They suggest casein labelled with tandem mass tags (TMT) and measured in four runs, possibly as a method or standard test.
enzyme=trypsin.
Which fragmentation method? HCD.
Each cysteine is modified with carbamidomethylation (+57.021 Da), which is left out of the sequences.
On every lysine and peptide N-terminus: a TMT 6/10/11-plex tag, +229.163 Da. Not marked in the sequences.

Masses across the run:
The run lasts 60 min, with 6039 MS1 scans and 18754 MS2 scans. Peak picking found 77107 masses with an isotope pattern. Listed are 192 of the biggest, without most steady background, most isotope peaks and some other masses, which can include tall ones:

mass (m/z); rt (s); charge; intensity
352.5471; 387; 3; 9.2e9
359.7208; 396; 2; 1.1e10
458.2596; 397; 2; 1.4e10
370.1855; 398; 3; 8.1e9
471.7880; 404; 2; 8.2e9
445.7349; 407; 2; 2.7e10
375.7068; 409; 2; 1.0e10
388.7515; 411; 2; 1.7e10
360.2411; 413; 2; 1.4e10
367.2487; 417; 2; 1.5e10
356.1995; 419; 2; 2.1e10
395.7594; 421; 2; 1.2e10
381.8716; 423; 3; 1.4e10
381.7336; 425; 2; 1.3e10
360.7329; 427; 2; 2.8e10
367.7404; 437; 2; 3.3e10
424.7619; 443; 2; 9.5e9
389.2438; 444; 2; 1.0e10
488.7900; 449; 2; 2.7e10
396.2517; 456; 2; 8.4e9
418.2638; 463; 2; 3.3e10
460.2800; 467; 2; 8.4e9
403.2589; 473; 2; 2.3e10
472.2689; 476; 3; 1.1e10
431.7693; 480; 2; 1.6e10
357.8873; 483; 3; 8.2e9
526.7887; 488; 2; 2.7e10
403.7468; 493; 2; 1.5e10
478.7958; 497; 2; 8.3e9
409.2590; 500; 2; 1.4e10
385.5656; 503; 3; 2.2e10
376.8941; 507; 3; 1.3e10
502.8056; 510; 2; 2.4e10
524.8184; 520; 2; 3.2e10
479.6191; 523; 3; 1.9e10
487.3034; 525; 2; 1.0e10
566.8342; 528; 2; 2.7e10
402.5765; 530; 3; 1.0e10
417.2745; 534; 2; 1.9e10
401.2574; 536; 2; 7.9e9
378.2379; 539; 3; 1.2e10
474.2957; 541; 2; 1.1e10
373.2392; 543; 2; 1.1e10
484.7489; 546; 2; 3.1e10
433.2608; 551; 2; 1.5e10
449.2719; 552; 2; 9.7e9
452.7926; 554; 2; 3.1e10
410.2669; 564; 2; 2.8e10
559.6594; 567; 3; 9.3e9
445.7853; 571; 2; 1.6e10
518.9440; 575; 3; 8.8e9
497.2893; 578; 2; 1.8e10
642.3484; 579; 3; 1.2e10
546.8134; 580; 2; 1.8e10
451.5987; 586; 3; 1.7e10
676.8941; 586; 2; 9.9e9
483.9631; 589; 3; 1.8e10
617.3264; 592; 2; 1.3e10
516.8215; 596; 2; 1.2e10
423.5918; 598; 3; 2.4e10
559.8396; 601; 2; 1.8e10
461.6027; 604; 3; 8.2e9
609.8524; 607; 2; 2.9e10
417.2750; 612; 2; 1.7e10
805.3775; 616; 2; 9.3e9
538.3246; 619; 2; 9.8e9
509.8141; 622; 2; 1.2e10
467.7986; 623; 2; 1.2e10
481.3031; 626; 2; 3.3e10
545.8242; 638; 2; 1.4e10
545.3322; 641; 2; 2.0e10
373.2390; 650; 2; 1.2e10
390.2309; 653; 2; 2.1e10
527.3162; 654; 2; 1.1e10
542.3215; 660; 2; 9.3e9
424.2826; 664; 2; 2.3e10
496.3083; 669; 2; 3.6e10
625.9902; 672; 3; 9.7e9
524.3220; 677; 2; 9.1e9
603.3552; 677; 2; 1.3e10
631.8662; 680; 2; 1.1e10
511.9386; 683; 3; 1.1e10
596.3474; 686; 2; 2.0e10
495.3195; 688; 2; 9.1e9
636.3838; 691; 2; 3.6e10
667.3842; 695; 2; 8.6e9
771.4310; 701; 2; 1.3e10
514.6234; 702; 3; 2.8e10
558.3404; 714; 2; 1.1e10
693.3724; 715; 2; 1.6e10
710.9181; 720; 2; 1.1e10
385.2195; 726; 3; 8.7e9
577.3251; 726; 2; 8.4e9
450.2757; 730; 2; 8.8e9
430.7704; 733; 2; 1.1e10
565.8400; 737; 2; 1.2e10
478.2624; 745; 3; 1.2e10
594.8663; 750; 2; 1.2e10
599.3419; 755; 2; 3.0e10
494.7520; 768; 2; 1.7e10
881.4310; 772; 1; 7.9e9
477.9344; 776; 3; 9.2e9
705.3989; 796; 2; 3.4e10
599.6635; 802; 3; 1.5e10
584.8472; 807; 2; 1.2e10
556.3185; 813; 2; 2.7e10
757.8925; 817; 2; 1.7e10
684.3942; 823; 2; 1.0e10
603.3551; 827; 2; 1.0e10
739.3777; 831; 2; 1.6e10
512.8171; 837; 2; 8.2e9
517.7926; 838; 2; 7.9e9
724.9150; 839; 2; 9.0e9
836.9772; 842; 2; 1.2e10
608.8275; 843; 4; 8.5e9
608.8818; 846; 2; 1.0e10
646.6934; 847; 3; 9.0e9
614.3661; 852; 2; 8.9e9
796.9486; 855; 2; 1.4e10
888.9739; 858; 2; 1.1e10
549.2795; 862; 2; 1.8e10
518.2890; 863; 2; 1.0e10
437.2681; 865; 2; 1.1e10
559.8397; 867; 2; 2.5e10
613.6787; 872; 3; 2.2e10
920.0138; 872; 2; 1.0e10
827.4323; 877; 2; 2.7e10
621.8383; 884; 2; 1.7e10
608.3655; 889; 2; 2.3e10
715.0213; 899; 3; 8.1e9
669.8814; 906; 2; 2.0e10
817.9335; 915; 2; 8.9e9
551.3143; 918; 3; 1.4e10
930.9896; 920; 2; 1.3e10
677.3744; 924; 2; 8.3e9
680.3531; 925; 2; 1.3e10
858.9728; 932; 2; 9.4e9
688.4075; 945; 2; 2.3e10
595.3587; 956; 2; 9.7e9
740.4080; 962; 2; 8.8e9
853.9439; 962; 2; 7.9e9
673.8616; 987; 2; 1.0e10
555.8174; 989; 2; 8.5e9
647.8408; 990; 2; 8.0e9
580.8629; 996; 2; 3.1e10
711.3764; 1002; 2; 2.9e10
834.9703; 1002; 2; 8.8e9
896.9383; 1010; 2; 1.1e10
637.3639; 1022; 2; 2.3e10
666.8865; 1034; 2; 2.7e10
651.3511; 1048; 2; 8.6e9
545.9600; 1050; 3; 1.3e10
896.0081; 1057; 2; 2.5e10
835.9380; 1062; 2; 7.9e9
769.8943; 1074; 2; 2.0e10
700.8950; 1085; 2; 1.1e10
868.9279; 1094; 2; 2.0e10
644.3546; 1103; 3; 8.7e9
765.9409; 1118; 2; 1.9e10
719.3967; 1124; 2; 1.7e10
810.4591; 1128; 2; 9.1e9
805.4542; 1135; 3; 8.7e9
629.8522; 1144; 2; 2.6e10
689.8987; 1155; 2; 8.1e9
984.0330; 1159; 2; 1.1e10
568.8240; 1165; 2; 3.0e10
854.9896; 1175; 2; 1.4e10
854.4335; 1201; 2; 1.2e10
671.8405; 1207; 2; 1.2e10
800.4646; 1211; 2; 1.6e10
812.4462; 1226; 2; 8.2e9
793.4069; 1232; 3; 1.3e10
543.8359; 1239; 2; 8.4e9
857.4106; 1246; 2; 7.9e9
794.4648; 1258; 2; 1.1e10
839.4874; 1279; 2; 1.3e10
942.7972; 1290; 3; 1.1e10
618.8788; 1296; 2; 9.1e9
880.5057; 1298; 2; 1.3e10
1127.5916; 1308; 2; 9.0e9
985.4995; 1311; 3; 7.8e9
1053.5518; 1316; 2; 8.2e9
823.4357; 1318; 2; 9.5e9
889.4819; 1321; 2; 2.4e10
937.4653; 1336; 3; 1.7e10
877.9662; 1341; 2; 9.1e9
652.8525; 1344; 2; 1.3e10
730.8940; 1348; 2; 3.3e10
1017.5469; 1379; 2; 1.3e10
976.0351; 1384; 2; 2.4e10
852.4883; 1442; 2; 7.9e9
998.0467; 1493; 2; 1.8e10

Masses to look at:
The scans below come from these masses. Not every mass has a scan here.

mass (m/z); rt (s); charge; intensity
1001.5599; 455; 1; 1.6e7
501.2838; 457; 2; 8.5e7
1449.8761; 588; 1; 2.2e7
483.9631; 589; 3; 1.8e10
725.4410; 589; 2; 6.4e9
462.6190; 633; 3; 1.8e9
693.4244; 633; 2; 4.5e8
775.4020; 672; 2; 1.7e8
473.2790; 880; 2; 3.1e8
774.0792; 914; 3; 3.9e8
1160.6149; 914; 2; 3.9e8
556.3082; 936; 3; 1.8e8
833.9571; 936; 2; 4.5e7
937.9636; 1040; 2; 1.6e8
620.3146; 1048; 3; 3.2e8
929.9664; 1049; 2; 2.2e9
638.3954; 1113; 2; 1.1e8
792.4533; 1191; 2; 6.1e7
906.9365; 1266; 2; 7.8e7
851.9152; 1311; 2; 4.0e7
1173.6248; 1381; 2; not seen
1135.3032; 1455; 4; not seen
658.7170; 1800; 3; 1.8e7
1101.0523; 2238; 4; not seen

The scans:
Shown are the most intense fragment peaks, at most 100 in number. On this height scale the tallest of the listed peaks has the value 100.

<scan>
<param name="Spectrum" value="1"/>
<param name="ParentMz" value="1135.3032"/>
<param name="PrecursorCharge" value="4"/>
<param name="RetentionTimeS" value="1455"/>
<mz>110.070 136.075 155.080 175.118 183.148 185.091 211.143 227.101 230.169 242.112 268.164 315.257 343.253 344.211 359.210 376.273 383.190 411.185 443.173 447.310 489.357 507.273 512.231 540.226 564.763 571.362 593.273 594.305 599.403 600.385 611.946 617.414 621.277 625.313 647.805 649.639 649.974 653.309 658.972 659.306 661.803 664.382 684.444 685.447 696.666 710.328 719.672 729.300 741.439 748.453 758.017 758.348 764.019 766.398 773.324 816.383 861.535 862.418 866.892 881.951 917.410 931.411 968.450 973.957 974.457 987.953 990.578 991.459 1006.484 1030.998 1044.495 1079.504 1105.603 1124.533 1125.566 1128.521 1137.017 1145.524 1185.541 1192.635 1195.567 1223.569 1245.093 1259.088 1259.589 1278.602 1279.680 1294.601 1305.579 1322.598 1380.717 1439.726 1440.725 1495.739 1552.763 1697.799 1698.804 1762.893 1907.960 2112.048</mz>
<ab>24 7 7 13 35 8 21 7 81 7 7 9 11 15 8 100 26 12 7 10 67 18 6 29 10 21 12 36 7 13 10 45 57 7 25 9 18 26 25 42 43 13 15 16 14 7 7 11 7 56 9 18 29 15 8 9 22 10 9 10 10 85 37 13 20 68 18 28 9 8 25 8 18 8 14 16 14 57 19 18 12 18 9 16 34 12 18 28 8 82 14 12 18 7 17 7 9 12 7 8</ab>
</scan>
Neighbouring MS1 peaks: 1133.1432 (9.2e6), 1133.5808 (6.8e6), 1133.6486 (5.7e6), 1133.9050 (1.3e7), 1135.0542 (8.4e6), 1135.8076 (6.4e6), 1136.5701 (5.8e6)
Proposed peptides:
1. NYSPGNEHGHPPSEEIISDVGAIGSPLGDTSSDELMQLK picked at isotope +2 | secure, 99%
Peak identities:
y1: 376.273
y2: 489.357
y3: 617.414
y4: 748.453
y5: 861.535
y6: 990.578
y7: 1105.603
y8: 1192.635
y10: 1380.717
y11: 1495.739
y12: 1552.763
y14: 1762.893
y14^2: 881.951
b1: 344.211
b2: 507.273
b3: 594.305
b6: 862.418
b7: 991.459
b8: 1128.521
b8^2: 564.763
b9: 1185.541
b9^2: 593.273
b10: 1322.598
b10^2: 661.803
b11^2: 710.328
b14^2: 866.892
b15^2: 931.411
b15^3: 621.277
b16^2: 987.953
b16^3: 658.972
b17^2: 1044.495
b17^3: 696.666
b19^2: 1145.524
b19^3: 764.019
b21^2: 1223.569
b22^2: 1259.088
y3-H2O: 599.403
y3-NH3: 600.385
b10-NH3: 1305.579
b18-NH3^2: 1079.504
b19-NH3^2: 1137.017
a10: 1294.601
int PG: 155.080
int PL-CO: 183.148
int SP: 185.091
int PL: 211.143
int SPG: 242.112
int PLG: 268.164
int PLGD: 383.190
int PPSE: 411.185
int PSEE: 443.173
int PPSEE: 540.226
int PPSEEI: 653.309
imm H: 110.070
imm Y: 136.075
tag ion: 230.169
b16^3+i: 659.306
b22^2+i: 1259.589

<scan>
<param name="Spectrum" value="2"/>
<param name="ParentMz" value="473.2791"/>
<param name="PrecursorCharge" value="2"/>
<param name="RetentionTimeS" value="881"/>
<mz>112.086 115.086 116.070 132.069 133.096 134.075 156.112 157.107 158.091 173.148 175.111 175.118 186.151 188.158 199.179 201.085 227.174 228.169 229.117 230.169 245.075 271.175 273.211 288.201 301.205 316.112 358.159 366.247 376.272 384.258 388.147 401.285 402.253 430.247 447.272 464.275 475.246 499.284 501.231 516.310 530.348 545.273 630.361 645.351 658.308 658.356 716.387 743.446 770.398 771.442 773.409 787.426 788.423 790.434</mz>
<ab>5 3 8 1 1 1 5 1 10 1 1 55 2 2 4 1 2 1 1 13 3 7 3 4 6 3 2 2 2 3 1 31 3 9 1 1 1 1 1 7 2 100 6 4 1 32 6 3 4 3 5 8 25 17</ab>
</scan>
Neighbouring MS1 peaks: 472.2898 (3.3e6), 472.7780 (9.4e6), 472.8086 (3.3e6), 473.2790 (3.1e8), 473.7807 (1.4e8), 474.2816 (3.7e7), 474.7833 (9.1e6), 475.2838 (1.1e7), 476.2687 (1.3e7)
Proposed peptides: none found

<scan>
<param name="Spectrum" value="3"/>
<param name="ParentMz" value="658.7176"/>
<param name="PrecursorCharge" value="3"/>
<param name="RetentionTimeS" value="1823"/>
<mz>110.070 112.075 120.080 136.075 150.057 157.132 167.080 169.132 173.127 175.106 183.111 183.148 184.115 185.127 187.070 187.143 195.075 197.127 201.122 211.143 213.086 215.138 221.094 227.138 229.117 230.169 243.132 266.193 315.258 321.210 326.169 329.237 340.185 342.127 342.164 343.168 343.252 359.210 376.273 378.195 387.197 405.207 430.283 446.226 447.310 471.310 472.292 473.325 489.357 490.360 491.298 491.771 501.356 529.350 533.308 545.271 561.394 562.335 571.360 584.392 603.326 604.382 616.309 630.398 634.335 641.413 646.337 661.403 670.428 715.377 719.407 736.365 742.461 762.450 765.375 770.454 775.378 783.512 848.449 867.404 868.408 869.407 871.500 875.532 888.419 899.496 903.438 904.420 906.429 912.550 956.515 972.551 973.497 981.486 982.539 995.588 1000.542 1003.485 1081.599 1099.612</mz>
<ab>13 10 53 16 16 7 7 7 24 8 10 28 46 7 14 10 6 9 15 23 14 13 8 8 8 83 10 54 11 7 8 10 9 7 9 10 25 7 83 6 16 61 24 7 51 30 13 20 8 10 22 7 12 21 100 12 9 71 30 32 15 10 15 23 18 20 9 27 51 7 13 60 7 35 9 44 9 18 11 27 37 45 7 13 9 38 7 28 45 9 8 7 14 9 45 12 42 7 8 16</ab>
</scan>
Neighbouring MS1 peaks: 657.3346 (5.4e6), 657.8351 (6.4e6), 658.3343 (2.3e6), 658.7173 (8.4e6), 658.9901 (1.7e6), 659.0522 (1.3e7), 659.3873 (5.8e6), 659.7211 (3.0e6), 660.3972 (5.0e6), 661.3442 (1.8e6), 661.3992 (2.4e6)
Proposed peptides:
1. IQIGEETVITVDAK | secure, 99%
Peak identities:
y1: 376.273
y2: 447.310
y3: 562.335
y4: 661.403
y5: 762.450
y6: 875.532
b1: 343.252
b2: 471.310
b3: 584.392
b4: 641.413
b5: 770.454
b6: 899.496
b7: 1000.542
b8: 1099.612
y2-NH3: 430.283
b7-H2O: 982.539
b8-H2O: 1081.599
a1: 315.258
a5: 742.461
a6: 871.500
a7: 972.551
tag ion: 230.169

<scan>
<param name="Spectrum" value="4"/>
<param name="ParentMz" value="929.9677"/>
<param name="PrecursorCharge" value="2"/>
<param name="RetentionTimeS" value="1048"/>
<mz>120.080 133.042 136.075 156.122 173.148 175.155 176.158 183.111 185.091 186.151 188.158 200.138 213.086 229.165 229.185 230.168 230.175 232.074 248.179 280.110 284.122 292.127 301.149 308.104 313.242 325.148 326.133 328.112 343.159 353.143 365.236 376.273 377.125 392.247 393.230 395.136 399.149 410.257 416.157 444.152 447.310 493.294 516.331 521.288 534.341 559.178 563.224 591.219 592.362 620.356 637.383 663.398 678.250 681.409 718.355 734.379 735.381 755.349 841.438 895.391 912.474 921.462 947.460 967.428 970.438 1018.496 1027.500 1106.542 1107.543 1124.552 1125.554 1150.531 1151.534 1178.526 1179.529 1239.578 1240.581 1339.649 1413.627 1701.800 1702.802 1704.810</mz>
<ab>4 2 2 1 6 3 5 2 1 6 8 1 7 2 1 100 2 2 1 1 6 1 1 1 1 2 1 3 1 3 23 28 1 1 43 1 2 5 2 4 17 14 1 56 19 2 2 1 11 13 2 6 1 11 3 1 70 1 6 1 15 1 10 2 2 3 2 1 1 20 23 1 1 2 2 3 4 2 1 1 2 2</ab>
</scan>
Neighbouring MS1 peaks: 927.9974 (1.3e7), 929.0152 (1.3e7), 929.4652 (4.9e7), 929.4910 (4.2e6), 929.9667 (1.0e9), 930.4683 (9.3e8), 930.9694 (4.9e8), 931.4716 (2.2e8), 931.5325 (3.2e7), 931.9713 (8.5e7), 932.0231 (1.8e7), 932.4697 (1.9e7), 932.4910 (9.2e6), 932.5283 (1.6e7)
Proposed peptides:
1. YQVDPDACFSAK | secure, 99%
Peak identities:
y1: 376.273
y2: 447.310
y3: 534.341
y4: 681.409
y5: 841.438
y6: 912.474
y7: 1027.500
y8: 1124.552
y9: 1239.578
b1: 393.230
b2: 521.288
b3: 620.356
b4: 735.381
b6: 947.460
b7: 1018.496
b8: 1178.526
y3-H2O: 516.331
y4-H2O: 663.398
y8-H2O: 1106.542
b4-NH3: 718.355
a1: 365.236
a2: 493.294
a3: 592.362
a8: 1150.531
parent-NH3^2: 921.462
int DP-CO: 185.091
int DP: 213.086
int AC: 232.074
int CF-CO: 280.110
int PDA: 284.122
int CF: 308.104
int DPD: 328.112
int QVD: 343.159
int CFS-H2O: 377.125
int CFS: 395.136
int DPDA: 399.149
int PDAC: 444.152
int PDACF: 591.219
int PDACFS: 678.250
imm F: 120.080
imm C(cam): 133.042
imm Y: 136.075
tag ion: 230.168
y8-H2O+i: 1107.543
y8+i: 1125.554
a8+i: 1151.534
b8+i: 1179.529
y9+i: 1240.581

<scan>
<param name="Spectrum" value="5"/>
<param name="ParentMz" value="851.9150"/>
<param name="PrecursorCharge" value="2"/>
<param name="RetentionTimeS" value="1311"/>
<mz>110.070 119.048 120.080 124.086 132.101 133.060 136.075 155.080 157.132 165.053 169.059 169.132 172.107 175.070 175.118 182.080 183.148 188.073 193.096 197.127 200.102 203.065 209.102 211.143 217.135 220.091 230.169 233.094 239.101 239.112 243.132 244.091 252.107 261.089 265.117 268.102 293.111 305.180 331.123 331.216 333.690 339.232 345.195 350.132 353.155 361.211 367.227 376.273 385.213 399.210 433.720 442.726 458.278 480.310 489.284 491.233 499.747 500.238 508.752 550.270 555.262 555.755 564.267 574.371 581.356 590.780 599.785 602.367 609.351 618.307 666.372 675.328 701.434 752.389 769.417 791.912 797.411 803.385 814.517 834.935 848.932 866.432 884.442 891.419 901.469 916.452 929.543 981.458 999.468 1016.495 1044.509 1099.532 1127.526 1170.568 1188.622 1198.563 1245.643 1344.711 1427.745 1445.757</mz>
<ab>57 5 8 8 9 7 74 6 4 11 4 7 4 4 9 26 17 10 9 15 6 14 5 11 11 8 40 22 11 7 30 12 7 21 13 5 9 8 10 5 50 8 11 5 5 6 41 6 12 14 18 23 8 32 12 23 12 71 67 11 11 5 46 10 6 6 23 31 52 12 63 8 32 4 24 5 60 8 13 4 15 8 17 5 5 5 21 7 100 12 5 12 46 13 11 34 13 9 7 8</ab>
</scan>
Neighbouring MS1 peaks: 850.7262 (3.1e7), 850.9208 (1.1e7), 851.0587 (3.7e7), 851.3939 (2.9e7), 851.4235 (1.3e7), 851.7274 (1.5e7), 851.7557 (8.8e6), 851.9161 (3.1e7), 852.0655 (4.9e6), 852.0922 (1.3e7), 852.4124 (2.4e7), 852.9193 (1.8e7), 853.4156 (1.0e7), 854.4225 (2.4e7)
Proposed peptides:
1. HLEGMSDQAIMEL | secure, 99%
Peak identities:
y1: 132.101
b1: 367.227
b2: 480.310
b3: 609.351
b4: 666.372
b5: 797.411
b6: 884.442
b6^2: 442.726
b7: 999.468
b7^2: 500.238
b8: 1127.526
b8^2: 564.267
b9: 1198.563
b9^2: 599.785
y2-H2O: 243.132
b6-H2O: 866.432
b6-H2O^2: 433.720
b7-H2O: 981.458
b7-H2O^2: 491.233
b8-H2O^2: 555.262
b8-NH3^2: 555.755
b9-H2O^2: 590.780
a1: 339.232
a3: 581.356
a5: 769.417
a8: 1099.532
a9: 1170.568
int QA-CO: 172.107
int SD-CO: 175.070
int QA: 200.102
int SD: 203.065
int ME-CO: 233.094
int DQ: 244.091
int ME: 261.089
int SDQ: 331.123
imm H: 110.070
tag ion: 230.169

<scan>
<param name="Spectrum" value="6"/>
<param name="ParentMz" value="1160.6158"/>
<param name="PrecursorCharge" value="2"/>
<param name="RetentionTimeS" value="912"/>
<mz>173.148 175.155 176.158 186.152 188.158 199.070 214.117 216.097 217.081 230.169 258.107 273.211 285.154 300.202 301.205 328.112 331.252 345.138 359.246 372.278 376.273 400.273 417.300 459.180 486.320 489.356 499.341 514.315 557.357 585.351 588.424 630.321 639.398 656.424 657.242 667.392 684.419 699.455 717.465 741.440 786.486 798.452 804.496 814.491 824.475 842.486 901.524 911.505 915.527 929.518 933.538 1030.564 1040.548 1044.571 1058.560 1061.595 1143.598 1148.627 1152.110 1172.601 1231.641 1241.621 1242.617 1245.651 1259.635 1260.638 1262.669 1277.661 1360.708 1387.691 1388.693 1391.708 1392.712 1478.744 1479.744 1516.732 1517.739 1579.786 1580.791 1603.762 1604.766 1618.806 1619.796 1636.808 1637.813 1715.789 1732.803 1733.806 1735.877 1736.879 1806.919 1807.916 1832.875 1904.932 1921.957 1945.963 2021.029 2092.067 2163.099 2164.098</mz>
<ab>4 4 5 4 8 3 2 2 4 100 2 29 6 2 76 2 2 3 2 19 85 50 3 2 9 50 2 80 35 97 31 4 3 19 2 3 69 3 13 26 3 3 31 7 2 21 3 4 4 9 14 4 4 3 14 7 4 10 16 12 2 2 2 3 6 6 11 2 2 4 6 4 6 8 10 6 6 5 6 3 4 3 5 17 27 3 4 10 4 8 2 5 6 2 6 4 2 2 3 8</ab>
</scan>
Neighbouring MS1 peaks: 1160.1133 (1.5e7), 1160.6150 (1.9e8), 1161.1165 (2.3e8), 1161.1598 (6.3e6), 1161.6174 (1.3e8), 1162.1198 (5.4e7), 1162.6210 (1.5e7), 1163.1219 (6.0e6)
Proposed peptides:
1. AVNAVGTSENSQESEVIK | secure, 99%
Peak identities:
y1: 376.273
y2: 489.356
y3: 588.424
y4: 717.465
y5: 804.496
y6: 933.538
y7: 1061.595
y8: 1148.627
y9: 1262.669
y10: 1391.708
y11: 1478.744
y12: 1579.786
y13: 1636.808
y14: 1735.877
y15: 1806.919
b1: 301.205
b2: 400.273
b3: 514.315
b4: 585.351
b5: 684.419
b6: 741.440
b7: 842.486
b8: 929.518
b9: 1058.560
b10: 1172.601
b11: 1259.635
b12: 1387.691
b13: 1516.732
b14: 1603.762
b15: 1732.803
y1-NH3: 359.246
y4-H2O: 699.455
y5-H2O: 786.486
y6-H2O: 915.527
y7-NH3: 1044.571
y9-NH3: 1245.651
y13-H2O: 1618.806
y13-NH3: 1619.796
b5-NH3: 667.392
b7-H2O: 824.475
b8-H2O: 911.505
b9-H2O: 1040.548
b11-H2O: 1241.621
b11-NH3: 1242.617
b15-NH3: 1715.789
a1: 273.211
a2: 372.278
a3: 486.320
a4: 557.357
a5: 656.424
a7: 814.491
a8: 901.524
a9: 1030.564
a11: 1231.641
parent-NH3^2: 1152.110
int SE-H2O: 199.070
int VN: 214.117
int SQ: 216.097
int SE: 217.081
int QE: 258.107
int VNA: 285.154
int SQE: 345.138
int ENSQ: 459.180
tag ion: 230.169
b11+i: 1260.638
b12+i: 1388.693
y10+i: 1392.712
y11+i: 1479.744
b13+i: 1517.739
y12+i: 1580.791
b14+i: 1604.766
y13+i: 1637.813
y14+i: 1736.879

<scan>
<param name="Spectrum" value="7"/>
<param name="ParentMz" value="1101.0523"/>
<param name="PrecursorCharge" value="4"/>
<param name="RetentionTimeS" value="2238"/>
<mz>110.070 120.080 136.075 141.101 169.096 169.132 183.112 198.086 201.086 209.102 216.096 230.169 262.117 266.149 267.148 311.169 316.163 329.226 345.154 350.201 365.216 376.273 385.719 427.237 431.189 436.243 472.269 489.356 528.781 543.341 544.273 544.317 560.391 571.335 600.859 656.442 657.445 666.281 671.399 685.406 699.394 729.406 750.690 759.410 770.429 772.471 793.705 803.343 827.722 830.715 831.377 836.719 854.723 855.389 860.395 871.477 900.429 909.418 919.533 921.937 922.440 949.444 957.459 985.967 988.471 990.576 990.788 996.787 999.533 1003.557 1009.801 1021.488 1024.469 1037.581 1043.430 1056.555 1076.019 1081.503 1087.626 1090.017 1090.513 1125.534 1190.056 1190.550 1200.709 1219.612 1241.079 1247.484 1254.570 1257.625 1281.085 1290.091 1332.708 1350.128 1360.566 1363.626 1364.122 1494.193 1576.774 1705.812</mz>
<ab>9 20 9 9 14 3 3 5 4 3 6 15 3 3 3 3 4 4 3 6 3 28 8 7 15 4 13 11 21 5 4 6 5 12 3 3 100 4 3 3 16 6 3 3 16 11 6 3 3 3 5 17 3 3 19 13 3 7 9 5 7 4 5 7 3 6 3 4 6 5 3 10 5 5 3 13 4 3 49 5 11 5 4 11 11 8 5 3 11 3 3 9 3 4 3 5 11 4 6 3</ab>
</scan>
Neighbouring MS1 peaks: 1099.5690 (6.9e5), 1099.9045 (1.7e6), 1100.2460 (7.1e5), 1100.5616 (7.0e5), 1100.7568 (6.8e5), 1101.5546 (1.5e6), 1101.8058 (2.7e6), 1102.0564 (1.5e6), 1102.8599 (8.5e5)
Proposed peptides:
1. GGQVQATQGYLEDEHAGAHAEEAFFNTILPAFDPALK | secure, 99%
Peak identities:
y1: 376.273
y2: 489.356
y3: 560.391
y4: 657.445
y4^2: 329.226
y5: 772.471
y6: 919.533
y7: 990.576
y8: 1087.626
y8^2: 544.317
y9: 1200.709
y9^2: 600.859
b3: 472.269
b4: 571.335
b5: 699.394
b6: 770.429
b7: 871.477
b8: 999.533
b9: 1056.555
b10: 1219.612
b11: 1332.708
b13: 1576.774
b14: 1705.812
b15^2: 921.937
b16^2: 957.459
b17^2: 985.967
b18^2: 1021.488
b19^2: 1090.017
b20^2: 1125.534
b20^3: 750.690
b21^2: 1190.056
b21^3: 793.705
b22^2: 1254.570
b22^3: 836.719
b23^2: 1290.091
b23^3: 860.395
b24^2: 1363.626
b24^3: 909.418
b26^2: 1494.193
b19-NH3^2: 1081.503
b23-H2O^2: 1281.085
a4: 543.341
a5: 671.399
int PA-CO: 141.101
int PA: 169.096
int NT-H2O: 198.086
int AE: 201.086
int HA: 209.102
int NT: 216.096
int FN: 262.117
int PAF: 316.163
int PAFD: 431.189
imm H: 110.070
imm F: 120.080
imm Y: 136.075
tag ion: 230.169
b15^2+i: 922.440
b19^2+i: 1090.513
b21^2+i: 1190.550
b24^2+i: 1364.122

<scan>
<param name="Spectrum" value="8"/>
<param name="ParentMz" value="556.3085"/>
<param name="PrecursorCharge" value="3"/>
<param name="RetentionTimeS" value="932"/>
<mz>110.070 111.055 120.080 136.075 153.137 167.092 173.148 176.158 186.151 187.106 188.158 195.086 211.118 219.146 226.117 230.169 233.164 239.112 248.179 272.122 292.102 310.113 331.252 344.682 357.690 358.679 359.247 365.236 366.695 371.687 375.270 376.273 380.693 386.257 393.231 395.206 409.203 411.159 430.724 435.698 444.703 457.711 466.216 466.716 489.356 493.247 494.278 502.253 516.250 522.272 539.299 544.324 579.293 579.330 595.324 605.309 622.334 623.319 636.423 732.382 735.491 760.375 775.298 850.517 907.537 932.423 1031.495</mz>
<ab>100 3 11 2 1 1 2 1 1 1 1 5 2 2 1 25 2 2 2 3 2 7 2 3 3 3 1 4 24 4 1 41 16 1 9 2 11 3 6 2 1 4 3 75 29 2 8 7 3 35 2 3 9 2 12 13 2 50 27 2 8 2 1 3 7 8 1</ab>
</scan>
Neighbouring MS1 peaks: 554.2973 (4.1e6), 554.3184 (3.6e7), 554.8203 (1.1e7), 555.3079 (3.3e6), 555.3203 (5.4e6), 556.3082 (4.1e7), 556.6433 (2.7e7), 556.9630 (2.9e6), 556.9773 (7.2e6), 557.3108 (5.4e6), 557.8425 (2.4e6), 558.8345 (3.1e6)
Proposed peptides:
1. YETHGDVFIK | secure, 99%
Peak identities:
y1: 376.273
y2: 489.356
y3: 636.423
y4: 735.491
y5: 850.517
y6: 907.537
b1: 393.231
b2: 522.272
b3: 623.319
b4: 760.375
b4^2: 380.693
b5^2: 409.203
b6: 932.423
b6^2: 466.716
b7: 1031.495
b7^2: 516.250
y1-NH3: 359.247
b3-H2O: 605.309
b4-H2O^2: 371.687
b6-H2O^2: 457.711
a1: 365.236
a2: 494.278
a3: 595.324
a4: 732.382
int HG-CO: 167.092
int HG: 195.086
int TH-CO: 211.118
int TH: 239.112
int GDV: 272.122
int HGD: 310.113
int THGD: 411.159
imm H: 110.070
imm F: 120.080
imm Y: 136.075
tag ion: 230.169

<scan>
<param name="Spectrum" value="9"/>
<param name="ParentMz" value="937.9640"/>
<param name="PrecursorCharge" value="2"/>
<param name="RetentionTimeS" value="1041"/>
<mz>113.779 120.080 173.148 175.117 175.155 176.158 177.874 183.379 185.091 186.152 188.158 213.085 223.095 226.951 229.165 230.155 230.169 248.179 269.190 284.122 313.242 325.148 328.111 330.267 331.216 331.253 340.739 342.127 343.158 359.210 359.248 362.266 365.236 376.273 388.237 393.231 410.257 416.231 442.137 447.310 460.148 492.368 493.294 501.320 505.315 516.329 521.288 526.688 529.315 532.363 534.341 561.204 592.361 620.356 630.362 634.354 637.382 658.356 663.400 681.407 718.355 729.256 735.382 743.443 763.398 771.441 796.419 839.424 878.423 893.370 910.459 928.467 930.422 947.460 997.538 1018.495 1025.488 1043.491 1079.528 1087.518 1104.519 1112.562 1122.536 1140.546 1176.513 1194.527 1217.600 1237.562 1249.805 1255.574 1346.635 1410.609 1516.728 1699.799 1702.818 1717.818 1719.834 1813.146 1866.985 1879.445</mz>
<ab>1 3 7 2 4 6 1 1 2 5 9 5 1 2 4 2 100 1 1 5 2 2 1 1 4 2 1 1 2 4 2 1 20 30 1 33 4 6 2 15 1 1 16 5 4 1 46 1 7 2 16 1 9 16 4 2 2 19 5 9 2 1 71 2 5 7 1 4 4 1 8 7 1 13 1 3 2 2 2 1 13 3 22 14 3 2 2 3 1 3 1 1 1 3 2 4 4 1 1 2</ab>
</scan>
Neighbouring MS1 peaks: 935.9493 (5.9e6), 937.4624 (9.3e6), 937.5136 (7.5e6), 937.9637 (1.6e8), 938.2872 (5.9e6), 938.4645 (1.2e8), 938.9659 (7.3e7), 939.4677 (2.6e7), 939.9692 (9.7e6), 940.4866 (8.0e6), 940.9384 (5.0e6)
Proposed peptides: unidentified

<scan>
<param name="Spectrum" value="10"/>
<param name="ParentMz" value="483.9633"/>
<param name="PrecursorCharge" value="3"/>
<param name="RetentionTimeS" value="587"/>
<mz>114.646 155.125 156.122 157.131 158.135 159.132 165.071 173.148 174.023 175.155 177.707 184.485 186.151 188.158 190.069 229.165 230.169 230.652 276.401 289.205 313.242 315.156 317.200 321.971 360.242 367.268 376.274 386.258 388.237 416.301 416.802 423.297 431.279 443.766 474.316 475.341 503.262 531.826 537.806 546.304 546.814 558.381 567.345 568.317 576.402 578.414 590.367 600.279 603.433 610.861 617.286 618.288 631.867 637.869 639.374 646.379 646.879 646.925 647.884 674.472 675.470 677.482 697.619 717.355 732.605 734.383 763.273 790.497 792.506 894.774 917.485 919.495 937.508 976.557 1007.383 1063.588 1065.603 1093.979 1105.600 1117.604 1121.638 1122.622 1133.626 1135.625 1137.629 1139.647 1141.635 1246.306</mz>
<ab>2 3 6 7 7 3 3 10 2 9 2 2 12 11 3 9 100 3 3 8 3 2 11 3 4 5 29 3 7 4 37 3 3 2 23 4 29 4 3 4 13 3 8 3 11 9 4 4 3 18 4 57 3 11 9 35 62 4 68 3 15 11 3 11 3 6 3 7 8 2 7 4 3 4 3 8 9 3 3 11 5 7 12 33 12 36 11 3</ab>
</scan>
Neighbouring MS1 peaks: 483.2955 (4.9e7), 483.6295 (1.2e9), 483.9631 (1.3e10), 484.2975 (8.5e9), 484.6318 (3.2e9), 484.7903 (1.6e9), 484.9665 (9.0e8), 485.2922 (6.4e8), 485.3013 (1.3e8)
Proposed peptides:
1. SADDVKK | secure, 99%
Peak identities:
y1: 376.274
y2^2: 367.268
y3^2: 416.802
y4^2: 474.316
y5^2: 531.826
y6^2: 567.345
b1: 317.200
b2: 388.237
b3: 503.262
b4: 618.288
b5: 717.355
b6^2: 537.806
b4-H2O: 600.279
a1: 289.205
a2: 360.242
tag ion: 230.169

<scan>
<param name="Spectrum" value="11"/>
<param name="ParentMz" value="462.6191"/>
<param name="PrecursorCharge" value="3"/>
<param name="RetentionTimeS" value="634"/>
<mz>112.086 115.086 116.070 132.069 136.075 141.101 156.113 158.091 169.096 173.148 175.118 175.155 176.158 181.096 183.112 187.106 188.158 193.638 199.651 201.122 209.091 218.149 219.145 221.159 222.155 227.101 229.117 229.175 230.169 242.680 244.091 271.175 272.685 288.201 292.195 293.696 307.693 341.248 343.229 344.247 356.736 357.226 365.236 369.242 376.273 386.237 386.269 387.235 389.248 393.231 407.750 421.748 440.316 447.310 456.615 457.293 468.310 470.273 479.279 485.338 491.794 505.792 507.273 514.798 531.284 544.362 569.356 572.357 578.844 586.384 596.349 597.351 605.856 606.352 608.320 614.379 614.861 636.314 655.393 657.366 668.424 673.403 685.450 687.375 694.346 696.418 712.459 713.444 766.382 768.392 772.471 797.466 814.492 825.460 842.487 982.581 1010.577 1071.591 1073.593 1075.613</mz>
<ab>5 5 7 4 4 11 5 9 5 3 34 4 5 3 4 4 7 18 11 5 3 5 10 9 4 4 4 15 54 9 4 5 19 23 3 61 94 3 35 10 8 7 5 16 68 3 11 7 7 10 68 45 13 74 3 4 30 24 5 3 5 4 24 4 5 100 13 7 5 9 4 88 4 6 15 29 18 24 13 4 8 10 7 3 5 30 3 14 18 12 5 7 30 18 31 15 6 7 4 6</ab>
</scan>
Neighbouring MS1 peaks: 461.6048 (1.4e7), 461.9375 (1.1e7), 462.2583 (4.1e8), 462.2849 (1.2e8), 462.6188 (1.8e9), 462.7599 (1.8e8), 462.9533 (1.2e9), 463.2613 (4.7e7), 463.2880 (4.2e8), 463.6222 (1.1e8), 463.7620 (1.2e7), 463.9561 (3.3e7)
Proposed peptides:
1. RVEVEPAK | secure, 99%
Peak identities:
y1: 376.273
y2: 447.310
y3: 544.362
y3^2: 272.685
y4: 673.403
y5: 772.471
b1: 386.269
b1^2: 193.638
b2: 485.338
b3: 614.379
b3^2: 307.693
b4: 713.444
b4^2: 357.226
b5: 842.487
b5^2: 421.748
b6^2: 470.273
b7: 1010.577
b7^2: 505.792
y4-H2O: 655.393
y7-H2O^2: 491.794
b2-NH3: 468.310
b3-NH3: 597.351
b4-NH3: 696.418
b5-NH3: 825.460
a3: 586.384
a4: 685.450
a5: 814.492
a7: 982.581
parent-H2O^3: 456.615
int PA-CO: 141.101
int PA: 169.096
int VE-CO: 201.122
int EP-H2O: 209.091
int EP: 227.101
int VE: 229.117
imm R-NH3: 112.086
tag ion: 230.169

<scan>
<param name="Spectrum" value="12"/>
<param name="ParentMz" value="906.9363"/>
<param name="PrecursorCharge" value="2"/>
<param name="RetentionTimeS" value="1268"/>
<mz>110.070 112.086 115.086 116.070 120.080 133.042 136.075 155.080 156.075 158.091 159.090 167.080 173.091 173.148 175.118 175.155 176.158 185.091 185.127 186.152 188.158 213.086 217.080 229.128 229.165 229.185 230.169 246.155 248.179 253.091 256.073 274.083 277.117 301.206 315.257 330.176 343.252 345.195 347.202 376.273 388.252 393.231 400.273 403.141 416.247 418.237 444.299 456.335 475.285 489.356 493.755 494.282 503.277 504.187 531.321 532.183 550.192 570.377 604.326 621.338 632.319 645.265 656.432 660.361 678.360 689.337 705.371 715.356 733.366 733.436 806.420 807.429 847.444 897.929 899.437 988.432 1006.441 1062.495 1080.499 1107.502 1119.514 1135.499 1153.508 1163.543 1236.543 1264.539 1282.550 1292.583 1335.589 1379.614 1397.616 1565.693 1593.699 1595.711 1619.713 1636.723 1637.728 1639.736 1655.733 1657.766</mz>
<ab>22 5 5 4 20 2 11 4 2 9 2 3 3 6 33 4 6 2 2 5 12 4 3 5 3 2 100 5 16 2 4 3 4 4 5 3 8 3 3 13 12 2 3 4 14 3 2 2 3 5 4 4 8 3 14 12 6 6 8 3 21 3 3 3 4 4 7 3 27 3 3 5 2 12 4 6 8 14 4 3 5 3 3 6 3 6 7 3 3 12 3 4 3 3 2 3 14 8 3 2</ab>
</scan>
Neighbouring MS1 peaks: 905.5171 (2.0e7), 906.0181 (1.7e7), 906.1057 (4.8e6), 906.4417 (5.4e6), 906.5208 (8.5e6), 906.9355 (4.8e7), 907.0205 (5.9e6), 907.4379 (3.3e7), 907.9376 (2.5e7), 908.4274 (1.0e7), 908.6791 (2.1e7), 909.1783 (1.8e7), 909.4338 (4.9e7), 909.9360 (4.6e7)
Proposed peptides:
1. WSETP[Oxidation]CFEIATAR | probable, 90%
Peak identities:
y1: 175.118
y2: 246.155
y3: 347.202
y4: 418.237
y5: 531.321
y6: 660.361
y7: 807.429
y9: 1080.499
y12: 1397.616
b1: 416.247
b2: 503.277
b3: 632.319
b4: 733.366
b6: 1006.441
b7: 1153.508
b8: 1282.550
y1-NH3: 158.091
y2-NH3: 229.128
y3-NH3: 330.176
y9-H2O: 1062.495
y10-H2O: 1163.543
y11-H2O: 1292.583
y12-H2O: 1379.614
b4-H2O: 715.356
b6-H2O: 988.432
b7-H2O: 1135.499
b8-H2O: 1264.539
a1: 388.252
a2: 475.285
a3: 604.326
a4: 705.371
parent-H2O^2: 897.929
int AT-H2O: 155.080
int AT: 173.091
int IA: 185.127
int SE: 217.080
int P[Oxidation]C: 274.083
int FE: 277.117
int P[Oxidation]CFE: 550.192
imm R-NH3: 112.086
imm F: 120.080
imm C(cam): 133.042
imm W: 159.090
tag ion: 230.169

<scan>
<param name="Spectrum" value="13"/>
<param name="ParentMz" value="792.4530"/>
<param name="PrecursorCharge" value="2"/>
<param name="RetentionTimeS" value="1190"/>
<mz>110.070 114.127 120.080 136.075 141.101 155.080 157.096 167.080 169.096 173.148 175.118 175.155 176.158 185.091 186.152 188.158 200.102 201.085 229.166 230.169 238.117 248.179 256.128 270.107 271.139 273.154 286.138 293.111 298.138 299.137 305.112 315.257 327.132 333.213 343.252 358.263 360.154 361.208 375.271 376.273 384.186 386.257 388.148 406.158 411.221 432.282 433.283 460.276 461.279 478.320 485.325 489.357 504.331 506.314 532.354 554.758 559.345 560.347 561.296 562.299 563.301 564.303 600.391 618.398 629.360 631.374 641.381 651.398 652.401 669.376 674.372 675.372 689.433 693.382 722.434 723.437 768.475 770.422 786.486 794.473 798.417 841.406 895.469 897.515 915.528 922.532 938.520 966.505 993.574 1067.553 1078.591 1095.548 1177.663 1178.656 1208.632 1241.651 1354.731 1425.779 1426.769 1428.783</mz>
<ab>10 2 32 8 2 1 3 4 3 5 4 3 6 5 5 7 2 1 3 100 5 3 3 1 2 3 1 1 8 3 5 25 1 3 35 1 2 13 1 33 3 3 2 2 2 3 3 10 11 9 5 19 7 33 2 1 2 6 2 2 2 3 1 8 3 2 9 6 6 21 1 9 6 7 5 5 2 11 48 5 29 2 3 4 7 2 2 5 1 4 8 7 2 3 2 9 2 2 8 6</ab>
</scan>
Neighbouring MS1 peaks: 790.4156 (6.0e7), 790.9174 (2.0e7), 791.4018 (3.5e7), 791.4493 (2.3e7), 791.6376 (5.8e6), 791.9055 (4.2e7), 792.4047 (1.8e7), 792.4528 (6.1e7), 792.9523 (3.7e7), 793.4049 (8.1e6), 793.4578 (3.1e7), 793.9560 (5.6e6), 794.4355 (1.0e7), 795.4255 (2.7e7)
Proposed peptides:
1. LYYEPAELK | secure, 99%
Peak identities:
y1: 376.273
y2: 489.357
y3: 618.398
y4: 689.433
y5: 786.486
y6: 915.528
y7: 1078.591
y8: 1241.651
b1: 343.252
b2: 506.314
b3: 669.376
b4: 798.417
b5: 895.469
b6: 966.505
b7: 1095.548
b8: 1208.632
y1-H2O: 358.263
y3-H2O: 600.391
y5-H2O: 768.475
y6-H2O: 897.515
a1: 315.257
a2: 478.320
a3: 641.381
a4: 770.422
a7: 1067.553
int PA-CO: 141.101
int PA: 169.096
int AE: 201.085
int YE: 293.111
int EPA: 298.138
int YY-CO: 299.137
int YY: 327.132
int PAEL: 411.221
imm Y: 136.075
tag ion: 230.169

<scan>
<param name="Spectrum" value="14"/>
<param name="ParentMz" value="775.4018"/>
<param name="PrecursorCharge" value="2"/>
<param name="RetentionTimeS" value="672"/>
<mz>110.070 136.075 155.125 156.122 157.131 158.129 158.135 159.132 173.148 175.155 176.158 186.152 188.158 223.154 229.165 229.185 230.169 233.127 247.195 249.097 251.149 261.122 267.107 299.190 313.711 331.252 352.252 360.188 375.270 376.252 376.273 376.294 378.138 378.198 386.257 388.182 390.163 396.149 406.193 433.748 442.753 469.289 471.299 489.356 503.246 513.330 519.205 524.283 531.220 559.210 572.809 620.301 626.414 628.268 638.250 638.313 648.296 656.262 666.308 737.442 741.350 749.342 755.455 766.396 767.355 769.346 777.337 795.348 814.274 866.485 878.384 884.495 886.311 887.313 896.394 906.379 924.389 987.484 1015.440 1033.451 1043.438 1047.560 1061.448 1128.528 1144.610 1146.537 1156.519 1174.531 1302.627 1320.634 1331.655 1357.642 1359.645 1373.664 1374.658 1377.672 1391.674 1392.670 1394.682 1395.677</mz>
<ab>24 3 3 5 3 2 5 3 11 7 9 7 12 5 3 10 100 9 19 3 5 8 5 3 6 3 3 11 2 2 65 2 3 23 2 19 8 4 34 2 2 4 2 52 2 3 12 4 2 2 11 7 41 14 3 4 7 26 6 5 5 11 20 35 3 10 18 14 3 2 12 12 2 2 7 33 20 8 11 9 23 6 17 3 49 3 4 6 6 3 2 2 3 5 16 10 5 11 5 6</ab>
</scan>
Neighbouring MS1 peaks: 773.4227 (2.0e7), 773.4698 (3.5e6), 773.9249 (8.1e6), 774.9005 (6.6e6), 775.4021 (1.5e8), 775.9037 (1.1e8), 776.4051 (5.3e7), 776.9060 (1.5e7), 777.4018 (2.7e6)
Proposed peptides: no peptide assigned

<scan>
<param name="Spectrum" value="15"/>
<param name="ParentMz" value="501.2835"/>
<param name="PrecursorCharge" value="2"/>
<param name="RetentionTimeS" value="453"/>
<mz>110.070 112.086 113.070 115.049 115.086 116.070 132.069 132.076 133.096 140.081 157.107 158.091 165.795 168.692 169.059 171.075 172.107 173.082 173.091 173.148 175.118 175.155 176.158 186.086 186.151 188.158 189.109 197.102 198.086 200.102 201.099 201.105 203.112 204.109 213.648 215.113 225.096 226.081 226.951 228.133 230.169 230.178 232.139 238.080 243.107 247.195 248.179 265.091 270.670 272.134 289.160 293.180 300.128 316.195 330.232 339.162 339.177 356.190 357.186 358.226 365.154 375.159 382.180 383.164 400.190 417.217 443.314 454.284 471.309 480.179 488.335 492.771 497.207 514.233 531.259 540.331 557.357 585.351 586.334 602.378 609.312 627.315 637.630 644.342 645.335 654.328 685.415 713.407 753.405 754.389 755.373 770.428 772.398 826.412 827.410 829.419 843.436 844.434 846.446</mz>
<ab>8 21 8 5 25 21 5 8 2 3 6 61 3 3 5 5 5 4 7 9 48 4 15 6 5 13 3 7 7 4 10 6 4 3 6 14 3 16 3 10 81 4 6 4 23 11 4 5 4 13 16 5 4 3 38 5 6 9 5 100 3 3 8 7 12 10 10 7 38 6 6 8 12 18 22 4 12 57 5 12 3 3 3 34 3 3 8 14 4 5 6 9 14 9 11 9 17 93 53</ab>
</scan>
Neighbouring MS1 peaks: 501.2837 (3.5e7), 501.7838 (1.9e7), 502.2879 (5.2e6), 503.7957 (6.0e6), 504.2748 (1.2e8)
Proposed peptides:
1. QLNQGGR | secure, 99%
Peak identities:
y1: 175.118
y2: 232.139
y3: 289.160
y4: 417.217
y5: 531.259
y6: 644.342
b1: 358.226
b2: 471.309
b3: 585.351
b4: 713.407
b5: 770.428
y1-H2O: 157.107
y1-NH3: 158.091
y2-NH3: 215.113
y3-NH3: 272.134
y4-NH3: 400.190
y5-NH3: 514.233
y6-NH3: 627.315
b2-NH3: 454.284
b5-NH3: 753.405
a1: 330.232
a2: 443.314
a3: 557.357
a4: 685.415
parent-NH3^2: 492.771
int GG: 115.049
int QG: 186.086
int LN: 228.133
int NQ: 243.107
int NQG: 300.128
int LNQ: 356.190
imm R-NH3: 112.086
tag ion: 230.169

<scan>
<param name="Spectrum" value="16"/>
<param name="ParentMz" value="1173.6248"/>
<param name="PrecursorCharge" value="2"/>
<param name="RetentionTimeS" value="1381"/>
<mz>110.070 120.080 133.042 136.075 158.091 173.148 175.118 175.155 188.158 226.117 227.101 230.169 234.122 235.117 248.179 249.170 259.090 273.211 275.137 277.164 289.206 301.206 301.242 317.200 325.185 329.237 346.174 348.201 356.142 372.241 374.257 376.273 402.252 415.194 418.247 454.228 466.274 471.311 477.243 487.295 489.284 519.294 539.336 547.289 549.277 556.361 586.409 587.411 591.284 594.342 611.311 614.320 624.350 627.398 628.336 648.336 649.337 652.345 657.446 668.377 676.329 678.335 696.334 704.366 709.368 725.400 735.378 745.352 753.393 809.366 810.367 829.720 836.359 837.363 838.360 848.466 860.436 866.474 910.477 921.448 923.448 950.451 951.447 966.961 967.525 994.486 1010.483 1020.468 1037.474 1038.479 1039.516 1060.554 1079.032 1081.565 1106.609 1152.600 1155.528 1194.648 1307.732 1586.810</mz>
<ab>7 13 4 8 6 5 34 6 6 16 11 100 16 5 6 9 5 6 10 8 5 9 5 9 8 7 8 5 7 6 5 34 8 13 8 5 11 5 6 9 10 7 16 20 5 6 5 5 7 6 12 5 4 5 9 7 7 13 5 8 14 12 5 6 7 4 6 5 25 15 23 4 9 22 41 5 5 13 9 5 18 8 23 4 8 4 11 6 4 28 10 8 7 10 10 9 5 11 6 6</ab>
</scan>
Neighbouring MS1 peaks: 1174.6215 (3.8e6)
Proposed peptides:
1. ATSYTITNLIENQEYK | secure, 99%
Peak identities:
y1: 376.273
y2: 539.336
y3: 668.377
y5: 910.477
y6: 1039.516
y7: 1152.600
b1: 301.206
b2: 402.252
b3: 489.284
b4: 652.345
b5: 753.393
b6: 866.474
b7: 967.525
b8: 1081.565
b9: 1194.648
b10: 1307.732
b5-H2O: 735.378
b6-H2O: 848.466
a1: 273.211
a2: 374.257
a4: 624.350
a5: 725.400
imm Y: 136.075
tag ion: 230.169

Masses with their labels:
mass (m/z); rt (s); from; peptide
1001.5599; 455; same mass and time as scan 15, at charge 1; QLNQGGR
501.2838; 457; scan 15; QLNQGGR
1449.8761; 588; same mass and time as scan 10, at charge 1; SADDVKK
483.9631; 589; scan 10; SADDVKK
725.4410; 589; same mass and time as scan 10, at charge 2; SADDVKK
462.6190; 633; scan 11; RVEVEPAK
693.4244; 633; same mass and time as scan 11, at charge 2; RVEVEPAK
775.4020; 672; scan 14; unknown
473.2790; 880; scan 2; unknown
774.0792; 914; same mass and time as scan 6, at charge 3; AVNAVGTSENSQESEVIK
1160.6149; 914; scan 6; AVNAVGTSENSQESEVIK
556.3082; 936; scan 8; YETHGDVFIK
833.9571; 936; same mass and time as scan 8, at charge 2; YETHGDVFIK
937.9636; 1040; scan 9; unknown
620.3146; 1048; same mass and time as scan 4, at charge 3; YQVDPDACFSAK
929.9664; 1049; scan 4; YQVDPDACFSAK
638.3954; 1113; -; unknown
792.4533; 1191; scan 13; LYYEPAELK
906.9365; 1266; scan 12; WSETP[Oxidation]CFEIATAR
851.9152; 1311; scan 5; HLEGMSDQAIMEL
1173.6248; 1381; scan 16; ATSYTITNLIENQEYK
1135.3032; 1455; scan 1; NYSPGNEHGHPPSEEIISDVGAIGSPLGDTSSDELMQLK picked at isotope +2
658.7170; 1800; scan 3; IQIGEETVITVDAK
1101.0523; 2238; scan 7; GGQVQATQGYLEDEHAGAHAEEAFFNTILPAFDPALK